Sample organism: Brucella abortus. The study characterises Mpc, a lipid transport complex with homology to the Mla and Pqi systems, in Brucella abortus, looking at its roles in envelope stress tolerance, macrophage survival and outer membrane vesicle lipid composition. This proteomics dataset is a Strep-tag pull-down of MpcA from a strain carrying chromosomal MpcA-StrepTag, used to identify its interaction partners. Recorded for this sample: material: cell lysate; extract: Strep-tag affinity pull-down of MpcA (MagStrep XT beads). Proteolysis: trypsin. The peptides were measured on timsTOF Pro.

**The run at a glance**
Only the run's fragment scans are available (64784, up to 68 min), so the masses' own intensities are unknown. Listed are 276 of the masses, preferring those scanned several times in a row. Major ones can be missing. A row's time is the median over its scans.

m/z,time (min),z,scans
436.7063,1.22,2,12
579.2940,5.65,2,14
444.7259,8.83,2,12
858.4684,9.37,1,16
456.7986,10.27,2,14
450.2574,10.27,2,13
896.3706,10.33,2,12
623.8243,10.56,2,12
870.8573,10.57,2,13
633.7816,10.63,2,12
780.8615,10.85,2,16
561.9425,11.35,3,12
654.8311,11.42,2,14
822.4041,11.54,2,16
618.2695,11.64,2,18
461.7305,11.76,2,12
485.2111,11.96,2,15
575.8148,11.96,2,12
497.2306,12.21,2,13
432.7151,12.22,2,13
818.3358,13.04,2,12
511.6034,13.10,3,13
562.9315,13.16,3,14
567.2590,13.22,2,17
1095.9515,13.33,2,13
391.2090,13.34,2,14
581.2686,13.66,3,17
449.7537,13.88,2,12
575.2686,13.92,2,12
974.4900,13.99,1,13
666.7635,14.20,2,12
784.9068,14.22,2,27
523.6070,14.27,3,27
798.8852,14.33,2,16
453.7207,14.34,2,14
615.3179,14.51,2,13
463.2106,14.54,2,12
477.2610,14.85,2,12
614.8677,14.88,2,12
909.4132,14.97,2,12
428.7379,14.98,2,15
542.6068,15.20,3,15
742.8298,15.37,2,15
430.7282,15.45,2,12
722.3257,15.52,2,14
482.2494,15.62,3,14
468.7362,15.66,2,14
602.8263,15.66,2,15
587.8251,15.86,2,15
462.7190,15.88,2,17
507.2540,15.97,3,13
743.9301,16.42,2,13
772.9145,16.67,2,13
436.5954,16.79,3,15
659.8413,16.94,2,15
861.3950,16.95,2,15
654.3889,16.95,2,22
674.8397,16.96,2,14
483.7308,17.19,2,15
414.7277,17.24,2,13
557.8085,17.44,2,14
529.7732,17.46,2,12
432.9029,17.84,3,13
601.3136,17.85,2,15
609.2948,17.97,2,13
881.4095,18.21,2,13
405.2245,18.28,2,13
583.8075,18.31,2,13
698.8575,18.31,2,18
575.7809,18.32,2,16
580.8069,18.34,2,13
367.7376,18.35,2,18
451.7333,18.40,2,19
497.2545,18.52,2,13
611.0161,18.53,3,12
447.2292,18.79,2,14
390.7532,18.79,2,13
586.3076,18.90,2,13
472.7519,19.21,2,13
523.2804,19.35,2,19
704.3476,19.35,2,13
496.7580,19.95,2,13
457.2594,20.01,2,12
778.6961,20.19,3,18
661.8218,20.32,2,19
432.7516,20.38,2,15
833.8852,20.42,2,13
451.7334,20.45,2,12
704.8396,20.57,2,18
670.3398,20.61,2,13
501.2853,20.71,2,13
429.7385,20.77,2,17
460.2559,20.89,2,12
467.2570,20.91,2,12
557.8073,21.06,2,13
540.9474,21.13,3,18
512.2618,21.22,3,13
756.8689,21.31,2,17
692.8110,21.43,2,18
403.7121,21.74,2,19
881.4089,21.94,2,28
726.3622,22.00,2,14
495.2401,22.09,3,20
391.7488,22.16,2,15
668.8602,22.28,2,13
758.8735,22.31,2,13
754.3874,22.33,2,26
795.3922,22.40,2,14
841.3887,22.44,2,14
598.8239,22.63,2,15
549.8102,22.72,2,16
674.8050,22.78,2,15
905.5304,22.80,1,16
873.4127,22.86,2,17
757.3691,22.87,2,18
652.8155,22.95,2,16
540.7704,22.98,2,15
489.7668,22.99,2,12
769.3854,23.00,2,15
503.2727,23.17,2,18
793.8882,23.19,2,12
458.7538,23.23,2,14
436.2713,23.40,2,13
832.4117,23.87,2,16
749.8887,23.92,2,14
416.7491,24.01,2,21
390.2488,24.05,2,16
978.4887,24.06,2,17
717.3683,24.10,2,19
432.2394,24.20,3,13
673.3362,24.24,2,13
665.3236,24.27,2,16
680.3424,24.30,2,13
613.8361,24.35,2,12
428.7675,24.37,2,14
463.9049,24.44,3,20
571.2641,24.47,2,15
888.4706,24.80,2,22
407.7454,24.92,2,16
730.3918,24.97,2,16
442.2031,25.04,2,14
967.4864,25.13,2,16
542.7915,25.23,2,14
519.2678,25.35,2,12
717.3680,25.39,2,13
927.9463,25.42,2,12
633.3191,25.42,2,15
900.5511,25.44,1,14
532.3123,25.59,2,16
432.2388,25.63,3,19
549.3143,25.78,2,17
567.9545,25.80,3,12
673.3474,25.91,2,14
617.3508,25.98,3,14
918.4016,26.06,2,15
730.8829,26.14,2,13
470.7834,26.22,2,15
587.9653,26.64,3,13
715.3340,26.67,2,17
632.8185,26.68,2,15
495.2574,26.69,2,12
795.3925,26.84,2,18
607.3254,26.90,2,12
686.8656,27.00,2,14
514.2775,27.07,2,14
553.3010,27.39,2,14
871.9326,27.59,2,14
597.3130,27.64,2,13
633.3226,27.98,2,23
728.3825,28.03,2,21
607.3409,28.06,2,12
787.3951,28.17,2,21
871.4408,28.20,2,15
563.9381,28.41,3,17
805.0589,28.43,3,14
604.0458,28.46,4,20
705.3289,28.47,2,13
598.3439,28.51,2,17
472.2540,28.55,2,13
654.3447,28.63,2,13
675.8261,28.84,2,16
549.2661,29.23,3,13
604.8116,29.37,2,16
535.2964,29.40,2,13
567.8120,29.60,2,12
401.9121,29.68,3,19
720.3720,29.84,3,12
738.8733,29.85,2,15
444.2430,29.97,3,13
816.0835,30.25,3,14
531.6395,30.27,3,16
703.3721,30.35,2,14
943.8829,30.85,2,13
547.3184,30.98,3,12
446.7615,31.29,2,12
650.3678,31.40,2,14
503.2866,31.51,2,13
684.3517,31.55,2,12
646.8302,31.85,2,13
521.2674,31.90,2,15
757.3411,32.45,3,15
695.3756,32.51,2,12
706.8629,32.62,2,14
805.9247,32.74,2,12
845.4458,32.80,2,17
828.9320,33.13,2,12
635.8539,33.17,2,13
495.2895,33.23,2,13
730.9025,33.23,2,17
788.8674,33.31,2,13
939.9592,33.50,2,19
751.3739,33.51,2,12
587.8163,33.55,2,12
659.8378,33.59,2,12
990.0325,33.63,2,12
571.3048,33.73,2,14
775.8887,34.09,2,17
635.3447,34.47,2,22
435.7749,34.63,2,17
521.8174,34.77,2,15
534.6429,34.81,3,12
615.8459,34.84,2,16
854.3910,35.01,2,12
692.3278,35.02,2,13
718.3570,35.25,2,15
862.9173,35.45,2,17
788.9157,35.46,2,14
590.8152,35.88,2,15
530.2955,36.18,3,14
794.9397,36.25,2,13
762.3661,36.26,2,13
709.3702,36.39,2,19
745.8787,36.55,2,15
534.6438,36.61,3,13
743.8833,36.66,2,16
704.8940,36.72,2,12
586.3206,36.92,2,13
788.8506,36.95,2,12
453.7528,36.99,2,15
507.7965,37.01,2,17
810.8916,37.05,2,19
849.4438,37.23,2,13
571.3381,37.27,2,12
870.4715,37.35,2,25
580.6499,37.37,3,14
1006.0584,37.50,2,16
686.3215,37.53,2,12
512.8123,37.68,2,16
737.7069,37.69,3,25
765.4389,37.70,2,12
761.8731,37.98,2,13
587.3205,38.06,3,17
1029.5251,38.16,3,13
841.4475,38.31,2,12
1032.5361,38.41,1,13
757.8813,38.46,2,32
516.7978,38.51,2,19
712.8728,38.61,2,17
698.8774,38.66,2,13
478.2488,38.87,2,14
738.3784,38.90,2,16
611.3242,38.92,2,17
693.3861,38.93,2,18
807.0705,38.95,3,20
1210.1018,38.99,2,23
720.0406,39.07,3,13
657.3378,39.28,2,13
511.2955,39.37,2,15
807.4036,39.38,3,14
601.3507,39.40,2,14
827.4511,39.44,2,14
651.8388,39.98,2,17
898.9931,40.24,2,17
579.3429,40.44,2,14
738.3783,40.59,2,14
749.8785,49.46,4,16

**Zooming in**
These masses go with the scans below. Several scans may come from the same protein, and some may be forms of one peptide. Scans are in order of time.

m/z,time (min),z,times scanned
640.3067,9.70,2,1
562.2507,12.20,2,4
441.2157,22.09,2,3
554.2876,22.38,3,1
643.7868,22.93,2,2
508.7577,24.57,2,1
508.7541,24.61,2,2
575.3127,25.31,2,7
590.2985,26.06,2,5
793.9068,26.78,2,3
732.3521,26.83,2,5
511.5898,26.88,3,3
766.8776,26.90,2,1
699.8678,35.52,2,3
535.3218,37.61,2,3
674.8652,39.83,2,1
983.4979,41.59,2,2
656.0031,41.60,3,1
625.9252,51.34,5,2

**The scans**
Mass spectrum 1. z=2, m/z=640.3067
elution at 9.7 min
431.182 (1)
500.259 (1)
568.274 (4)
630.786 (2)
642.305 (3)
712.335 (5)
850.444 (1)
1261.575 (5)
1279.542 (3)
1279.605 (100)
Sequences that fit: {"RGGSAAPDTYER": "low, 60%", "something unlisted": "low, 40%"}
From: TPR domain protein (BruAb1_0425, Q57EW3), if the peptide is right
Fragment matches:
b6 500.259
y4 568.274
b8 712.335
parent 1279.605

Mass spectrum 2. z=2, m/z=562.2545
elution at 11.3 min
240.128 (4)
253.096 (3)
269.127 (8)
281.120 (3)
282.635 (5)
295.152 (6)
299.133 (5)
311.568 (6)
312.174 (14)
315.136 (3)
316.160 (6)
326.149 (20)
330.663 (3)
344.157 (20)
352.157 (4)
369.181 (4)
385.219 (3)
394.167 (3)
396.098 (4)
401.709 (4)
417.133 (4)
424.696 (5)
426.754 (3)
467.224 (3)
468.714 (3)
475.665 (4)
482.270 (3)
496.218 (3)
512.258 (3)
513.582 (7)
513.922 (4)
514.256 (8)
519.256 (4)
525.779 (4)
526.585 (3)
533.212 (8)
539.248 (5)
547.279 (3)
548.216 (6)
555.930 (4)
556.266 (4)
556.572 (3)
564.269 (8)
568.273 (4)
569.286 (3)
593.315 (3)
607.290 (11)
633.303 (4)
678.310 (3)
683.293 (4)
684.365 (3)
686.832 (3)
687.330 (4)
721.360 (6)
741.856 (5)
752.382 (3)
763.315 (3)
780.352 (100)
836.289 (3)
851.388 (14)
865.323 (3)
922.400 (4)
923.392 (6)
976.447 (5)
Sequences that fit: {"GGSAAPDTYER": "very high, 99%"}
From: TPR domain protein (BruAb1_0425, Q57EW3)
Fragment matches:
a5 316.160
b5-H2O 326.149
b5 344.157
y3 467.224
y4 568.273
y5 683.293
y6-NH3 763.315
y6 780.352
y7 851.388

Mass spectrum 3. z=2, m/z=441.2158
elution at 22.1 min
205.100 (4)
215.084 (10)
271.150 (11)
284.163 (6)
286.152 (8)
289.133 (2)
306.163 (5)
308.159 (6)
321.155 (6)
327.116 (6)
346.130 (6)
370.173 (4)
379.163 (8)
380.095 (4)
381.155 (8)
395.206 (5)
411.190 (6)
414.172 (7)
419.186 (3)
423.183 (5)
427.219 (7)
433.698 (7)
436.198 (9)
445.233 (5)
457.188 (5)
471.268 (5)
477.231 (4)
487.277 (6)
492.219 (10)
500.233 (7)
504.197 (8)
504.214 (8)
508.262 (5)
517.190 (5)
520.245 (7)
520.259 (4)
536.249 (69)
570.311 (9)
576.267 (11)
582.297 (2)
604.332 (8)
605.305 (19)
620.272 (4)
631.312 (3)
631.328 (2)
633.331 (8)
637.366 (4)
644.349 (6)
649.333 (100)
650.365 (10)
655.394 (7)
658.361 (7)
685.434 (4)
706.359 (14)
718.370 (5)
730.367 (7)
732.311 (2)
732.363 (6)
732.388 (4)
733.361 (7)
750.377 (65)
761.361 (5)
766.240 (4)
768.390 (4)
Sequences that fit: {"MTITEMR": "high, 95%"}
From: TPR domain protein (BruAb1_0425, Q57EW3)
Fragment matches:
a2 205.100
b2-H2O 215.084
y2-NH3 289.133
y2 306.163
y4 536.249
b5 576.267
y5-H2O 631.328
y5 649.333
y6-H2O 732.363
y6-NH3 733.361
y6 750.377

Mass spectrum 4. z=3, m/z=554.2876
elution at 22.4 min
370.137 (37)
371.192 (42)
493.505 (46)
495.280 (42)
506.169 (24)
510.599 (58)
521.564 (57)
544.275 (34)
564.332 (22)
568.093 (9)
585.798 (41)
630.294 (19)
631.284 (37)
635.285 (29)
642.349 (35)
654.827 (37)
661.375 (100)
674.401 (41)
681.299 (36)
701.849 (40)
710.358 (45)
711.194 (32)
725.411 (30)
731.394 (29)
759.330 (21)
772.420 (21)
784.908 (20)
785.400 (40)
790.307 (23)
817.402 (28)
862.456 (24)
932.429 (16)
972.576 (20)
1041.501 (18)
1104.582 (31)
Sequences that fit: {"LQEWDKAEPNFRK": "very high, 99%"}
From: TPR domain protein (BruAb1_0425, Q57EW3)
Fragment matches:
b3 371.192
y8^2+ 495.280
y9-NH3^2+ 544.275
y4 564.332
y5 661.375
y11-NH3^2+ 701.849
y11^2+ 710.358
y6-H2O 772.420
y9 1104.582

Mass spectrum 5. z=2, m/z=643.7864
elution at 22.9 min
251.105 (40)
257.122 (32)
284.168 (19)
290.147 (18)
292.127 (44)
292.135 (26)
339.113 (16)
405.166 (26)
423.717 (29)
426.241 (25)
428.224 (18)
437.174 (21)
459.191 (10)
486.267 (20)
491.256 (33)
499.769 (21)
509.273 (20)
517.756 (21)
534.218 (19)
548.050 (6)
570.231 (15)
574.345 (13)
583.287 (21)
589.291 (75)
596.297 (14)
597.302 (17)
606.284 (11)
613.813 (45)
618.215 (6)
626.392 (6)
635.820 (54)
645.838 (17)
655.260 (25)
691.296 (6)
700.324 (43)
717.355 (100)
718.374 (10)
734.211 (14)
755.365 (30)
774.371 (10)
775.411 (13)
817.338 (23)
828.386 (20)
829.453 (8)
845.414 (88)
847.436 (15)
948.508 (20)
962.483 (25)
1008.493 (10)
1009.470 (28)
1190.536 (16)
Sequences that fit: {"DYYQQAIDDR": "very high, 99%"}
From: TPR domain protein (BruAb1_0425, Q57EW3)
Fragment matches:
a2 251.105
y2 290.147
y3 405.166
y5 589.291
y6-NH3 700.324
y6 717.355
y7-NH3 828.386
y7 845.414
y8 1008.493

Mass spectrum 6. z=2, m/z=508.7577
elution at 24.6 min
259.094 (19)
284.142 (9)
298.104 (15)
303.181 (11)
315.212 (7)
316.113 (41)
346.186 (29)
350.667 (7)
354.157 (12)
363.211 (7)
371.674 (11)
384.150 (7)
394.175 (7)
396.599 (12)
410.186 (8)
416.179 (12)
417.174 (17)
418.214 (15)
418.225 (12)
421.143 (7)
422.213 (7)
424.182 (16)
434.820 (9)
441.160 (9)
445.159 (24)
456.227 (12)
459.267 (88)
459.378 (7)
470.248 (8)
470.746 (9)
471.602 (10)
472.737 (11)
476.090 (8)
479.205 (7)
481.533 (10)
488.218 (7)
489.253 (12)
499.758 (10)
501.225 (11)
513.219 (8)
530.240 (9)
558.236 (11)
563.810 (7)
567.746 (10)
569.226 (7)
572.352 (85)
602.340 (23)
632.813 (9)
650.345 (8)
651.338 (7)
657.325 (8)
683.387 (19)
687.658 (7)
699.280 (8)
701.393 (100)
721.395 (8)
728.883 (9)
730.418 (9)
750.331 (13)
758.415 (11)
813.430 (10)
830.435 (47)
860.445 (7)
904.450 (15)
Sequences that fit: {"DAEELLNGR": "very high, 99%"}
From: TPR domain protein (BruAb1_0425, Q57EW3)
Fragment matches:
int. EE 259.094
b3-H2O 298.104
b3 316.113
y3 346.186
b4 445.159
y4 459.267
b5 558.236
y5 572.352
y6-H2O 683.387
y6 701.393
y7 830.435

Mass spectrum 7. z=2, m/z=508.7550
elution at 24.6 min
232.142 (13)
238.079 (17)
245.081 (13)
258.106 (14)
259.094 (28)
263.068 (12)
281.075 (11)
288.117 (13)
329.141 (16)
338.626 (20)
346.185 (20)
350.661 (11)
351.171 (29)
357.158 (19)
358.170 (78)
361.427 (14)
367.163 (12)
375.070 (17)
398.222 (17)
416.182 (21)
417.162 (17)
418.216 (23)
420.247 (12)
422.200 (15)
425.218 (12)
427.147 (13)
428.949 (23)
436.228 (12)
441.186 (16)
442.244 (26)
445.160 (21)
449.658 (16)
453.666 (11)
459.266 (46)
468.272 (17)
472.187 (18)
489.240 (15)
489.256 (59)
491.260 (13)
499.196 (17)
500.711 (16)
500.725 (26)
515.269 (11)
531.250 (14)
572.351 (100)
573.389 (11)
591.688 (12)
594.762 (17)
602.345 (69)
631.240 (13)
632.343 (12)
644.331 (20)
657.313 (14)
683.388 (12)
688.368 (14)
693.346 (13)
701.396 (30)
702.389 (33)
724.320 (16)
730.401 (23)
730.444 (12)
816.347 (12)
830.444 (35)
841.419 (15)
Same precursor as scan 6 and at about the same time. Shared peaks include scan 6's b4, y3, y4, y5, y6 and y7.
Sequences that fit: {"DAEELLNGR": "very high, 99%"}
From: TPR domain protein (BruAb1_0425, Q57EW3)
Fragment matches:
y2 232.142
a3 288.117
y3 346.185
a4 417.162
b4-H2O 427.147
y4-NH3 442.244
b4 445.160
y4 459.266
y5 572.351
y6-H2O 683.388
y6 701.396
y7 830.444

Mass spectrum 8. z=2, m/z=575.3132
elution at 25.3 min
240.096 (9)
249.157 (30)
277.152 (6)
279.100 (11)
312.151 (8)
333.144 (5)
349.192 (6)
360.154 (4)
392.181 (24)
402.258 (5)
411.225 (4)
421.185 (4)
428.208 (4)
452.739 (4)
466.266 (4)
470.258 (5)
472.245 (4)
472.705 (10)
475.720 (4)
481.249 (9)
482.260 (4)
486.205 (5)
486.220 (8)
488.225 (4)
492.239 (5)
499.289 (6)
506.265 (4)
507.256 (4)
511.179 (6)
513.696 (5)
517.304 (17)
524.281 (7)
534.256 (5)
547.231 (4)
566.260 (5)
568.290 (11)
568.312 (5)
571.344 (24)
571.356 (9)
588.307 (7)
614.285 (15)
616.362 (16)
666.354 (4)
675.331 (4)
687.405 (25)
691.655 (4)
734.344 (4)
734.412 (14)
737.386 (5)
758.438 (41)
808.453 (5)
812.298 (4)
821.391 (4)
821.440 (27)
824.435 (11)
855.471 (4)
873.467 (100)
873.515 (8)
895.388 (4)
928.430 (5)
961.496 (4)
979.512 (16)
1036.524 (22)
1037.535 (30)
Sequences that fit: {"IYDAAVEQIK": "very high, 99%"}
From: TPR domain protein (BruAb1_0425, Q57EW3)
Fragment matches:
a2 249.157
b2 277.152
b3 392.181
int. VEQI 470.258
y4-H2O 499.289
y4 517.304
b5 534.256
y5 616.362
y6 687.405
y7 758.438
y8-H2O 855.471
y8 873.467
y9 1036.524

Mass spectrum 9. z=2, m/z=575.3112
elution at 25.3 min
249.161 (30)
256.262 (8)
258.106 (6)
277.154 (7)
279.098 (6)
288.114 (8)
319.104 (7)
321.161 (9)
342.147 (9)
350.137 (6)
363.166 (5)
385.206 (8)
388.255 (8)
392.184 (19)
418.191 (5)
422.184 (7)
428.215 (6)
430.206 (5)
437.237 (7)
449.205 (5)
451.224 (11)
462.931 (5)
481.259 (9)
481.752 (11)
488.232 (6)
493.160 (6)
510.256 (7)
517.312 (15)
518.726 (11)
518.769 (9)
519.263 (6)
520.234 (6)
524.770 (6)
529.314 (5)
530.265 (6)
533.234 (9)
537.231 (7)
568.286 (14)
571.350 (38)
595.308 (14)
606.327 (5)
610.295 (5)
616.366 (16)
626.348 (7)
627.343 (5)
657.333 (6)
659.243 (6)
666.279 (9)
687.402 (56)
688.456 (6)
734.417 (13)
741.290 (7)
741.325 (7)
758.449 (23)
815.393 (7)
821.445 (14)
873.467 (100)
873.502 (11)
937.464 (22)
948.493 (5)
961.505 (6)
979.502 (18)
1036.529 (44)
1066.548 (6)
The same precursor as scan 8 and at about the same time. Recurring here: scan 8's b2, b3, y5, y6, y8 and y9.
Sequences that fit: {"IYDAAVEQIK": "very high, 99%"}
From: TPR domain protein (BruAb1_0425, Q57EW3)
Fragment matches:
a2 249.161
int. EQ 258.106
b2 277.154
int. YD 279.098
int. YDA 350.137
y3 388.255
b3 392.184
int. AVEQ 428.215
y8^2+ 437.237
y9-NH3^2+ 510.256
y9^2+ 518.769
y5 616.366
y6 687.402
y8 873.467
y9 1036.529

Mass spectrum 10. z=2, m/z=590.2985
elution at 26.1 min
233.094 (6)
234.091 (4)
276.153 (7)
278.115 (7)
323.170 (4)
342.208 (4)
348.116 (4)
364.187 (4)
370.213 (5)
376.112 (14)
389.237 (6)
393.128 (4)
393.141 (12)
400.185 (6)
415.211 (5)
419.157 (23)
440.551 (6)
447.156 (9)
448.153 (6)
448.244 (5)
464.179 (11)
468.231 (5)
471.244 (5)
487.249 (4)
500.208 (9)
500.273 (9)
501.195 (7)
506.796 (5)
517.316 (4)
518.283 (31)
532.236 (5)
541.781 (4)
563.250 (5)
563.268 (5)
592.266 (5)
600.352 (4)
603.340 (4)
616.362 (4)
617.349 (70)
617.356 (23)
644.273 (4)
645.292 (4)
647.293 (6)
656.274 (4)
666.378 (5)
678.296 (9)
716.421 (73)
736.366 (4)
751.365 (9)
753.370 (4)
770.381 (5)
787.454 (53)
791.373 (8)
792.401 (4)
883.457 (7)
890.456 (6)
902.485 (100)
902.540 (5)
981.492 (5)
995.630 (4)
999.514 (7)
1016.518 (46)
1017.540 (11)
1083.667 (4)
Sequences that fit: {"YNDAVVELEK": "very high, 99%"}
From: TPR domain protein (BruAb1_0425, Q57EW3)
Fragment matches:
y2 276.153
b2 278.115
b3-NH3 376.112
y3 389.237
b3 393.141
int. NDAV 400.185
b4-NH3 447.156
b4 464.179
int. VELE 471.244
y4-H2O 500.273
y4 518.283
b5 563.250
y5 617.349
b6-NH3 645.292
y6 716.421
y7 787.454
b7 791.373
y8 902.485
y9-NH3 999.514
y9 1016.518

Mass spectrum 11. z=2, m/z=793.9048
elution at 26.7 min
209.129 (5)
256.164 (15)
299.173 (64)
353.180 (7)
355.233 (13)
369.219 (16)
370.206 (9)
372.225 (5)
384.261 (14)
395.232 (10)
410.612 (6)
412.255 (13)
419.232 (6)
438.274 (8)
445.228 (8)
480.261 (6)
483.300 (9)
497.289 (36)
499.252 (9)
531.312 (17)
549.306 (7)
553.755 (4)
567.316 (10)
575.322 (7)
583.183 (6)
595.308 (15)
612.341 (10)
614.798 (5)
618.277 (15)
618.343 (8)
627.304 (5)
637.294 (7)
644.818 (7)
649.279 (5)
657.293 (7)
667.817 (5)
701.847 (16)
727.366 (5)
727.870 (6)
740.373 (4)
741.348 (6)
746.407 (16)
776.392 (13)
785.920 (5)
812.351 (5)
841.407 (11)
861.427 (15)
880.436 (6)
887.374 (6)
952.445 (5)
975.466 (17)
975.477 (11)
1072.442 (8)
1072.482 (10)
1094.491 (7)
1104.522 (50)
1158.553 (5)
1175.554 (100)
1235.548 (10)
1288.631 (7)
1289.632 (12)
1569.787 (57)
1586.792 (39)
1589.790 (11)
Sequences that fit: {"ALNLAENDQSAEAIK": "very high, 99%"}
From: TPR domain protein (BruAb1_0425, Q57EW3)
Fragment matches:
b3 299.173
a4 384.261
b4-NH3 395.232
b4 412.255
b5 483.300
y5 531.312
b6-NH3 595.308
b6 612.341
y6 618.343
y12^2+ 644.818
y13^2+ 701.847
y7 746.407
b8 841.407
y8 861.427
b9-NH3 952.445
y9 975.477
y10 1104.522
y11 1175.554
y12 1288.631

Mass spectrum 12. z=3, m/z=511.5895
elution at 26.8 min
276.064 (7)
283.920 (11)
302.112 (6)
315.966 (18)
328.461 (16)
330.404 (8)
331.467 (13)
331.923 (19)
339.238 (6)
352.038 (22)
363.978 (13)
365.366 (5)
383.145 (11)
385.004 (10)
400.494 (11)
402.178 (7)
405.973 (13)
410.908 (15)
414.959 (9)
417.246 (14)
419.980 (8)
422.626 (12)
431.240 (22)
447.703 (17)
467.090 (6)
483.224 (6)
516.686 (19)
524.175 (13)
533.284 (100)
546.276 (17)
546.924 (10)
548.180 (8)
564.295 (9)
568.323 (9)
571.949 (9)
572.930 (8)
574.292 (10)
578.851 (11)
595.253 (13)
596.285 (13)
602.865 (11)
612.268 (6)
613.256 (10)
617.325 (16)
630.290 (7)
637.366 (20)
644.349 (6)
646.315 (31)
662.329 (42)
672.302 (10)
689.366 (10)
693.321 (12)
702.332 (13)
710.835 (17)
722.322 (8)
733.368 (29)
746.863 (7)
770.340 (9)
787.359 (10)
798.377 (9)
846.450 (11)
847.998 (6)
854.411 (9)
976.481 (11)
Relative to scan 4, the neutral mass is about 128.09 Da lighter. Shifted by that mass, divided by the ion's charge: that scan's y5 to 533.284 (y4 here), y8^2+ to 431.240 (y7^2+ here), y9 to 976.481 (y8 here), y11^2+ to 646.315 (y10^2+ here).
Sequences that fit: {"LQEWDKAEPNFR": "very high, 99%"}
From: TPR domain protein (BruAb1_0425, Q57EW3)
Fragment matches:
y7^2+ 431.240
y4 533.284
y10^2+ 646.315
y5 662.329
b5 672.302
y6 733.368
b7-NH3 854.411
y8 976.481

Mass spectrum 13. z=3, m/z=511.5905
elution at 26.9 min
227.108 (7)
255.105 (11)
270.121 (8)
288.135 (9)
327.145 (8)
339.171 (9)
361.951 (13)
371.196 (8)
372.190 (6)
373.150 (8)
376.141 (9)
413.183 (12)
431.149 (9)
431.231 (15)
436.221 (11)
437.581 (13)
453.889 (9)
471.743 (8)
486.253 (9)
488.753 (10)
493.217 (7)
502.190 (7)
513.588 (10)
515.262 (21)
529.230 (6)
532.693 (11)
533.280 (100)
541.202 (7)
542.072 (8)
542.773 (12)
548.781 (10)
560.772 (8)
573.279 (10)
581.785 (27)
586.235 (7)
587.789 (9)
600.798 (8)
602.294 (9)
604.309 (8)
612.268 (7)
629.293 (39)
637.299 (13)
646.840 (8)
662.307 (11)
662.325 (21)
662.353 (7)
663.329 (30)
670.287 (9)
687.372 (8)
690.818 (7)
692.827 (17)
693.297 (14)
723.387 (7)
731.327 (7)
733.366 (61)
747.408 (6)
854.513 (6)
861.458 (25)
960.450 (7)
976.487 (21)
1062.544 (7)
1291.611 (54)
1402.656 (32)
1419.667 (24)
Same precursor as scan 12 and at about the same time. The peaks in common include scan 12's y4, y5, y6, y7^2+ and y8.
Sequences that fit: {"LQEWDKAEPNFR": "very high, 99%"}
From: TPR domain protein (BruAb1_0425, Q57EW3)
Fragment matches:
b3 371.196
y7^2+ 431.231
b7^2+ 436.221
y8^2+ 488.753
y4 533.280
y9-NH3^2+ 573.279
y9^2+ 581.785
y10-H2O^2+ 637.299
y5 662.325
y6 733.366
y7 861.458
y8 976.487
y10 1291.611
y11-NH3 1402.656
y11 1419.667

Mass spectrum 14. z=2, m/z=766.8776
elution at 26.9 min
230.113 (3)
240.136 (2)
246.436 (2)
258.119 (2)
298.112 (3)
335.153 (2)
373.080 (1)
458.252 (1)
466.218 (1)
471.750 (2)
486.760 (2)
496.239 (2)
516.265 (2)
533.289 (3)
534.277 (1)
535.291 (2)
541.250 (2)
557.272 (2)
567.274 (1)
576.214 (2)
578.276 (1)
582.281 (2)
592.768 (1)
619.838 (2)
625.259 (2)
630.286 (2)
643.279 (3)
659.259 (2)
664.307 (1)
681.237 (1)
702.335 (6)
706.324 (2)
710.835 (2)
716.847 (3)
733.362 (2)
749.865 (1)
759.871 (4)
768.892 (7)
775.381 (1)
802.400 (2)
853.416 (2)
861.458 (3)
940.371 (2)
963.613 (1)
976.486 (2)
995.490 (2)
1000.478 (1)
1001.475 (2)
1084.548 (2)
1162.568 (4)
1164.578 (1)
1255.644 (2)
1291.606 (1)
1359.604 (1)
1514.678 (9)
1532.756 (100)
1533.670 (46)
The same neutral mass as scan 12, in a different charge state and at about the same time. Recurring here: that scan's y4, y6 and y8.
Sequences that fit: {"LQEWDKAEPNFR": "high, 90%"}
From: TPR domain protein (BruAb1_0425, Q57EW3)
Fragment matches:
y4 533.289
b4 557.272
y6 733.362
b7-H2O 853.416
y7 861.458
y8 976.486
b8 1000.478
y9 1162.568
y10 1291.606
parent 1532.756

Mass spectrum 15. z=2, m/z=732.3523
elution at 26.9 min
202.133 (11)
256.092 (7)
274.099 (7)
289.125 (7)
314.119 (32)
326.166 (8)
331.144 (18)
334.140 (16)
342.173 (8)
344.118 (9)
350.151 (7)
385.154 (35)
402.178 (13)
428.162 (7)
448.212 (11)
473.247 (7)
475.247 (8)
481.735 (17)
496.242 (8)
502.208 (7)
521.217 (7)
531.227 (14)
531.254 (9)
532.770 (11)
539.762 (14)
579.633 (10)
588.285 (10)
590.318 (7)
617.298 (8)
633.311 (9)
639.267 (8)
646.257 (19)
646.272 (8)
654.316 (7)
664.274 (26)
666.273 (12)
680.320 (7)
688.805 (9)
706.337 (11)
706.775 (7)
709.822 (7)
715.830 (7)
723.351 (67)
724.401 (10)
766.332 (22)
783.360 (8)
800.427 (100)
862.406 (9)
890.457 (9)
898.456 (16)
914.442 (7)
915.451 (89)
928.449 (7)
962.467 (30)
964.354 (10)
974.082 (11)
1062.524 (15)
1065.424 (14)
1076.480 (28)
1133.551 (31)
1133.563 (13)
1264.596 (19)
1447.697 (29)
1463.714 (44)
Sequences that fit: {"QAMAFDPNNSQIK": "high, 90%"}
From: TPR domain protein (BruAb1_0425, Q57EW3)
Fragment matches:
b3-NH3 314.119
b3 331.144
int. AFD 334.140
int. MAF 350.151
b4-NH3 385.154
b4 402.178
b6-H2O 646.272
int. PNNSQI 654.316
b6 664.274
parent-H2O^2+ 723.351
y7 800.427
y8 915.451
y9 1062.524
y10 1133.563
y11 1264.596

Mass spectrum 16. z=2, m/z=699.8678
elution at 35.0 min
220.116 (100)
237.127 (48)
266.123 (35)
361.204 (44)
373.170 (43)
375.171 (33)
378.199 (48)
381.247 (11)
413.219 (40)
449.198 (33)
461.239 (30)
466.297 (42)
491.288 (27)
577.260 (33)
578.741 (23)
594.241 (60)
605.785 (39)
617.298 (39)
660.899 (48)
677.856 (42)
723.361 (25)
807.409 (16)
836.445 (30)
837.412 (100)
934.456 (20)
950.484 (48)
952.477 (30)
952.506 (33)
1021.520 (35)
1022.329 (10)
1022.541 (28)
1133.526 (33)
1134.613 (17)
Sequences that fit: {"TYLALGGVYAQDK": "very high, 99%"}
From: TPR domain protein (BruAb1_0425, Q57EW3)
Fragment matches:
y3-NH3 373.170
b3 378.199
y4 461.239
y6 723.361
y8 837.412
y9 950.484
y10 1021.520
y11 1134.613

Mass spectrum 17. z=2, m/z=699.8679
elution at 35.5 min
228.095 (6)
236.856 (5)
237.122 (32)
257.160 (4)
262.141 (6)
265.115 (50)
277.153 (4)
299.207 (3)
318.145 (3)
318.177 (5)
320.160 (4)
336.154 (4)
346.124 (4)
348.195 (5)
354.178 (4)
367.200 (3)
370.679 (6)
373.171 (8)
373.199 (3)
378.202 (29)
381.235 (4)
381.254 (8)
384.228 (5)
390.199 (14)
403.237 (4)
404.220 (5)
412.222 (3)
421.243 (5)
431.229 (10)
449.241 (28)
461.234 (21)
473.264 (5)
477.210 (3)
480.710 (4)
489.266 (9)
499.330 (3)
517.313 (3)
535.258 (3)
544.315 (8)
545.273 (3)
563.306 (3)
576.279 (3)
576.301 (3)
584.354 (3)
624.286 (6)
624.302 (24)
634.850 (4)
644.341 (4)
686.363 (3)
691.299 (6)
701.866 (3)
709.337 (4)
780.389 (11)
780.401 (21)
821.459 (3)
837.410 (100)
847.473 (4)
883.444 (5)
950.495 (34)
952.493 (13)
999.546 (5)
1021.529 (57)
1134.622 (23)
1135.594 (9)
The same precursor as scan 16. Shared peaks include scan 16's b3, y4, y8, y9, y10 and y11.
Sequences that fit: {"TYLALGGVYAQDK": "very high, 99%"}
From: TPR domain protein (BruAb1_0425, Q57EW3)
Fragment matches:
a2 237.122
y2 262.141
b2 265.115
int. YL 277.153
int. GVY 320.160
int. YLA 348.195
y3-NH3 373.171
b3 378.202
y3 390.199
a4 421.243
b4-H2O 431.229
b4 449.241
y4 461.234
b5-H2O 544.315
y5 624.302
y7 780.389
y8 837.410
y9 950.495
y10 1021.529
y11 1134.622

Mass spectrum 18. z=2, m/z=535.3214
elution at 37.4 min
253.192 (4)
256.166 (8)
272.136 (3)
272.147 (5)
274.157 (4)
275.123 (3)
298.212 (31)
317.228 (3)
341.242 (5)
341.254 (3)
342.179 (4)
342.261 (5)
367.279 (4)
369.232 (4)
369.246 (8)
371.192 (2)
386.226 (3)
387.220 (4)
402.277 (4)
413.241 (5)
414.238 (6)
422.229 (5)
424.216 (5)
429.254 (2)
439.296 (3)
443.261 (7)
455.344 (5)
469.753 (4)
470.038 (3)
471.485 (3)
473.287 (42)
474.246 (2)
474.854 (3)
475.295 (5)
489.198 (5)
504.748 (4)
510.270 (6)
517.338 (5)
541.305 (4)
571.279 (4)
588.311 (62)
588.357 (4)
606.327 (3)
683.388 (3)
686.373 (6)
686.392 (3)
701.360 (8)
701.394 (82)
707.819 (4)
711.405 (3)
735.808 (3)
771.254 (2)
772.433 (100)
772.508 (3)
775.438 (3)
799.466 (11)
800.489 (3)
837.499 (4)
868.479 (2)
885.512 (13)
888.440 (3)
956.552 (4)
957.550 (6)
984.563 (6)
Sequences that fit: {"LALAIDAINR": "very high, 99%"}
From: TPR domain protein (BruAb1_0425, Q57EW3)
Fragment matches:
int. ALA 256.166
y2-NH3 272.136
b3 298.212
a4 341.254
b4 369.246
int. AIDA 371.192
int. LAID 413.241
y8^2+ 443.261
y4 473.287
y5-NH3 571.279
y5 588.311
y6-H2O 683.388
y6 701.394
y7 772.433
y8 885.512
y9 956.552

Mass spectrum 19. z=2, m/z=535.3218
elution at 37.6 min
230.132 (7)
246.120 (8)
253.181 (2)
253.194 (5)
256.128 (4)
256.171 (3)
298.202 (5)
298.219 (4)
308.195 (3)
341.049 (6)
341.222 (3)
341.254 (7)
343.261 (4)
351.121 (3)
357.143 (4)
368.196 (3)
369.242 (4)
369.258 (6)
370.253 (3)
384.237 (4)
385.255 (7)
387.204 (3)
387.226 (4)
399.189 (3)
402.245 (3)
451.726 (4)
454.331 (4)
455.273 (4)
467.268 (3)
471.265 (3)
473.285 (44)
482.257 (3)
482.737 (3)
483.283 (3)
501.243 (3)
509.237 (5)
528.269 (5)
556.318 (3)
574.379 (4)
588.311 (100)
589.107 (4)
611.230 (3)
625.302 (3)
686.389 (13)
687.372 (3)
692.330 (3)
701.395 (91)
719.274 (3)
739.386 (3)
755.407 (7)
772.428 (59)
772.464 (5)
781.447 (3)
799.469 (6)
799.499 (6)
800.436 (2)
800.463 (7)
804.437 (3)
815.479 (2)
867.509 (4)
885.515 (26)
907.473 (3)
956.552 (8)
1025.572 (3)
Same precursor as scan 18 and at about the same time. The peaks in common include scan 18's y4, y5, y6, y7, y8 and y9.
Sequences that fit: {"LALAIDAINR": "very high, 99%"}
From: TPR domain protein (BruAb1_0425, Q57EW3)
Fragment matches:
y3-H2O 384.237
y3 402.245
y4-H2O 455.273
y4 473.285
y5 588.311
y6 701.395
y7-NH3 755.407
y7 772.428
y8-H2O 867.509
y8 885.515
y9 956.552

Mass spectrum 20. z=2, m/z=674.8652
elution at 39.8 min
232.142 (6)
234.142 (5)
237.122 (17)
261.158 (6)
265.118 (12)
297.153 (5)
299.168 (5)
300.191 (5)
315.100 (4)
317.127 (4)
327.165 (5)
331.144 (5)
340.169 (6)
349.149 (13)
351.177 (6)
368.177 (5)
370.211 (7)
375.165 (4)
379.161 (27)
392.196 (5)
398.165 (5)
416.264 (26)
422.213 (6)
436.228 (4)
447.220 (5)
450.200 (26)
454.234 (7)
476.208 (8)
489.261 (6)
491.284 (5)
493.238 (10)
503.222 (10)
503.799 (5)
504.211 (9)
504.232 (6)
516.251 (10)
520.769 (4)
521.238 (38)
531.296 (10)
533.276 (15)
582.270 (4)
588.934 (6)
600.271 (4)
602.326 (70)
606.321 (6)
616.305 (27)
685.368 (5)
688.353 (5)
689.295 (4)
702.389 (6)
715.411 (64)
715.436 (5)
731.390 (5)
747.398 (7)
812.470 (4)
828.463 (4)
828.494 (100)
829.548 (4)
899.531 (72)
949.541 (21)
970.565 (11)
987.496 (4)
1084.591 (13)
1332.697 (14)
Sequences that fit: {"TYNAALIADLAGR": "very high, 99%"}
From: TPR domain protein (BruAb1_0425, Q57EW3)
Fragment matches:
y2 232.142
a2 237.122
b2 265.118
int. YNA 349.149
int. NAAL 370.211
b3 379.161
y4 416.264
b4 450.200
a5 493.238
b5-H2O 503.222
b5-NH3 504.211
b5 521.238
y5 531.296
y6 602.326
b6-H2O 616.305
y7 715.411
b7 747.398
y8 828.494
y9 899.531
y10 970.565
y11 1084.591

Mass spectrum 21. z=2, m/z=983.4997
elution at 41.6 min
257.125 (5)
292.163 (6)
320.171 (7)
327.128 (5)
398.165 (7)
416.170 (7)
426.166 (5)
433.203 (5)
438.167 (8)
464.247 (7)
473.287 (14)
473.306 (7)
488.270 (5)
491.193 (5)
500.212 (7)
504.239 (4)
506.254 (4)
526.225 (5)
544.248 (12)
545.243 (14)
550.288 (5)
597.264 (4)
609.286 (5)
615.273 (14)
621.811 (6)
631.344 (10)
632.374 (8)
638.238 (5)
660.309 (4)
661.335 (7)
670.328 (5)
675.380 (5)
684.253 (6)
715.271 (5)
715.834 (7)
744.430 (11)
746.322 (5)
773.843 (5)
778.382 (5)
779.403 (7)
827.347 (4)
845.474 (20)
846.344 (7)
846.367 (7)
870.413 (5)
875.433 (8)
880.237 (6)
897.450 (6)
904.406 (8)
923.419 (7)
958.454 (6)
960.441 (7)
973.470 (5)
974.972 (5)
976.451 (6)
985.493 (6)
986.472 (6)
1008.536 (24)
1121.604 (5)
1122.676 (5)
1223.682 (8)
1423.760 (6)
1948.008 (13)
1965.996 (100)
Sequences that fit: {"TAQDGAAETLYTLGTAINR": "high, 90%"}
From: TPR domain protein (BruAb1_0425, Q57EW3)
Fragment matches:
b4-H2O 398.165
b4 416.170
y4 473.287
b6-H2O 526.225
b7-H2O 597.264
b7 615.273
y6 631.344
y7 744.430
b9-H2O 827.347
y8 845.474
y17^2+ 897.450
b10 958.454
parent-NH3^2+ 974.972
y9 1008.536
y10 1121.604

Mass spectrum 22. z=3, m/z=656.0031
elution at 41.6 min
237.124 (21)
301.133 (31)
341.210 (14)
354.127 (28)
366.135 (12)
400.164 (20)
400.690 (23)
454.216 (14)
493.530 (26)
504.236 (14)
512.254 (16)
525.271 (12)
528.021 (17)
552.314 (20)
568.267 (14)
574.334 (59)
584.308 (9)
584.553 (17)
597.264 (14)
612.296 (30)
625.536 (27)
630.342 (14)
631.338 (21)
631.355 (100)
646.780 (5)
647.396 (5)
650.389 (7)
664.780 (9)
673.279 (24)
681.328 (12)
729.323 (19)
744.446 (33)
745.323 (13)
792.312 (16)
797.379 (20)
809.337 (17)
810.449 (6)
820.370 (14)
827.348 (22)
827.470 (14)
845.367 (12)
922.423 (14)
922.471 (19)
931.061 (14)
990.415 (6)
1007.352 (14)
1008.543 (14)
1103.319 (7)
The same neutral mass as scan 21, in a different charge state and at about the same time. The peaks in common include scan 21's y6, y7 and y9.
Sequences that fit: {"TAQDGAAETLYTLGTAINR": "high, 90%"}
From: TPR domain protein (BruAb1_0425, Q57EW3)
Fragment matches:
y10-H2O^2+ 552.314
y5 574.334
b7-H2O 597.264
y6 631.355
y7 744.446
y8-H2O 827.470
b9 845.367
y9 1008.543

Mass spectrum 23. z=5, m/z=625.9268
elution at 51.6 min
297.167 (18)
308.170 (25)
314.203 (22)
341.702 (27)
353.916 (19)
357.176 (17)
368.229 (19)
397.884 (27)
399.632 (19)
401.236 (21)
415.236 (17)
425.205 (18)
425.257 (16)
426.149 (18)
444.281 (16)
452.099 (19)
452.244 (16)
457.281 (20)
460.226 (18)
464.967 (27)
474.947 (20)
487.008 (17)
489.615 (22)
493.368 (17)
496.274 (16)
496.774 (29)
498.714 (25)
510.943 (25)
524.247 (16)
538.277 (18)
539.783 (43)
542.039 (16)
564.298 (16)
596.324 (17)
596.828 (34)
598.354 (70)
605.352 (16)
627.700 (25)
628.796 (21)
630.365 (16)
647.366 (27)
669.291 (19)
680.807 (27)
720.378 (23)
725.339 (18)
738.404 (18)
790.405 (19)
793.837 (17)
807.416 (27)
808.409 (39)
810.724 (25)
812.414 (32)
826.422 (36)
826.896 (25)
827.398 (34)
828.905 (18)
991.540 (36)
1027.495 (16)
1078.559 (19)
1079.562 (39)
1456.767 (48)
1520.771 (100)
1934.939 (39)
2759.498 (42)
Sequences that fit: none found

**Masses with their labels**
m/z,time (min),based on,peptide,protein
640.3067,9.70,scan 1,RGGSAAPDTYER (uncertain),"TPR domain protein (Q57EW3), if the peptide is right"
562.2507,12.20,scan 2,GGSAAPDTYER,TPR domain protein (Q57EW3)
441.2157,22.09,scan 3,MTITEMR,TPR domain protein (Q57EW3)
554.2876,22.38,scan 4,LQEWDKAEPNFRK,TPR domain protein (Q57EW3)
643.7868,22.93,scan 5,DYYQQAIDDR,TPR domain protein (Q57EW3)
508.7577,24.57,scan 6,DAEELLNGR,TPR domain protein (Q57EW3)
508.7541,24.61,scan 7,DAEELLNGR,TPR domain protein (Q57EW3)
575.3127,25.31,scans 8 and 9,IYDAAVEQIK,TPR domain protein (Q57EW3)
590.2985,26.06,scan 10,YNDAVVELEK,TPR domain protein (Q57EW3)
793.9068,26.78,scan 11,ALNLAENDQSAEAIK,TPR domain protein (Q57EW3)
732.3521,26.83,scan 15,QAMAFDPNNSQIK,TPR domain protein (Q57EW3)
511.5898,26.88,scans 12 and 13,LQEWDKAEPNFR,TPR domain protein (Q57EW3)
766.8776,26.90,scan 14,LQEWDKAEPNFR,TPR domain protein (Q57EW3)
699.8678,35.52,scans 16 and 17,TYLALGGVYAQDK,TPR domain protein (Q57EW3)
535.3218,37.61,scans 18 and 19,LALAIDAINR,TPR domain protein (Q57EW3)
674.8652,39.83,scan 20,TYNAALIADLAGR,TPR domain protein (Q57EW3)
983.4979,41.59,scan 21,TAQDGAAETLYTLGTAINR,TPR domain protein (Q57EW3)
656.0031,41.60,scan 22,TAQDGAAETLYTLGTAINR,TPR domain protein (Q57EW3)
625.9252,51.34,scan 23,unassigned,-

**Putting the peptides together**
- Scans 2, 3, 4, 5, 6, 7, 8, 9, 10, 11, 12, 13, 14, 15, 16, 17, 18, 19, 20, 21 and 22: 14 peptides of TPR domain protein (BruAb1_0425, Q57EW3). These scans cover residues 71-83, 118-127, 185-197, 203-212, 214-224, 248-263, 278-296, 359-373, 388-400, 408-417, 437-449 and 509-518 of its 621 residues. Scan 1 may belong here too.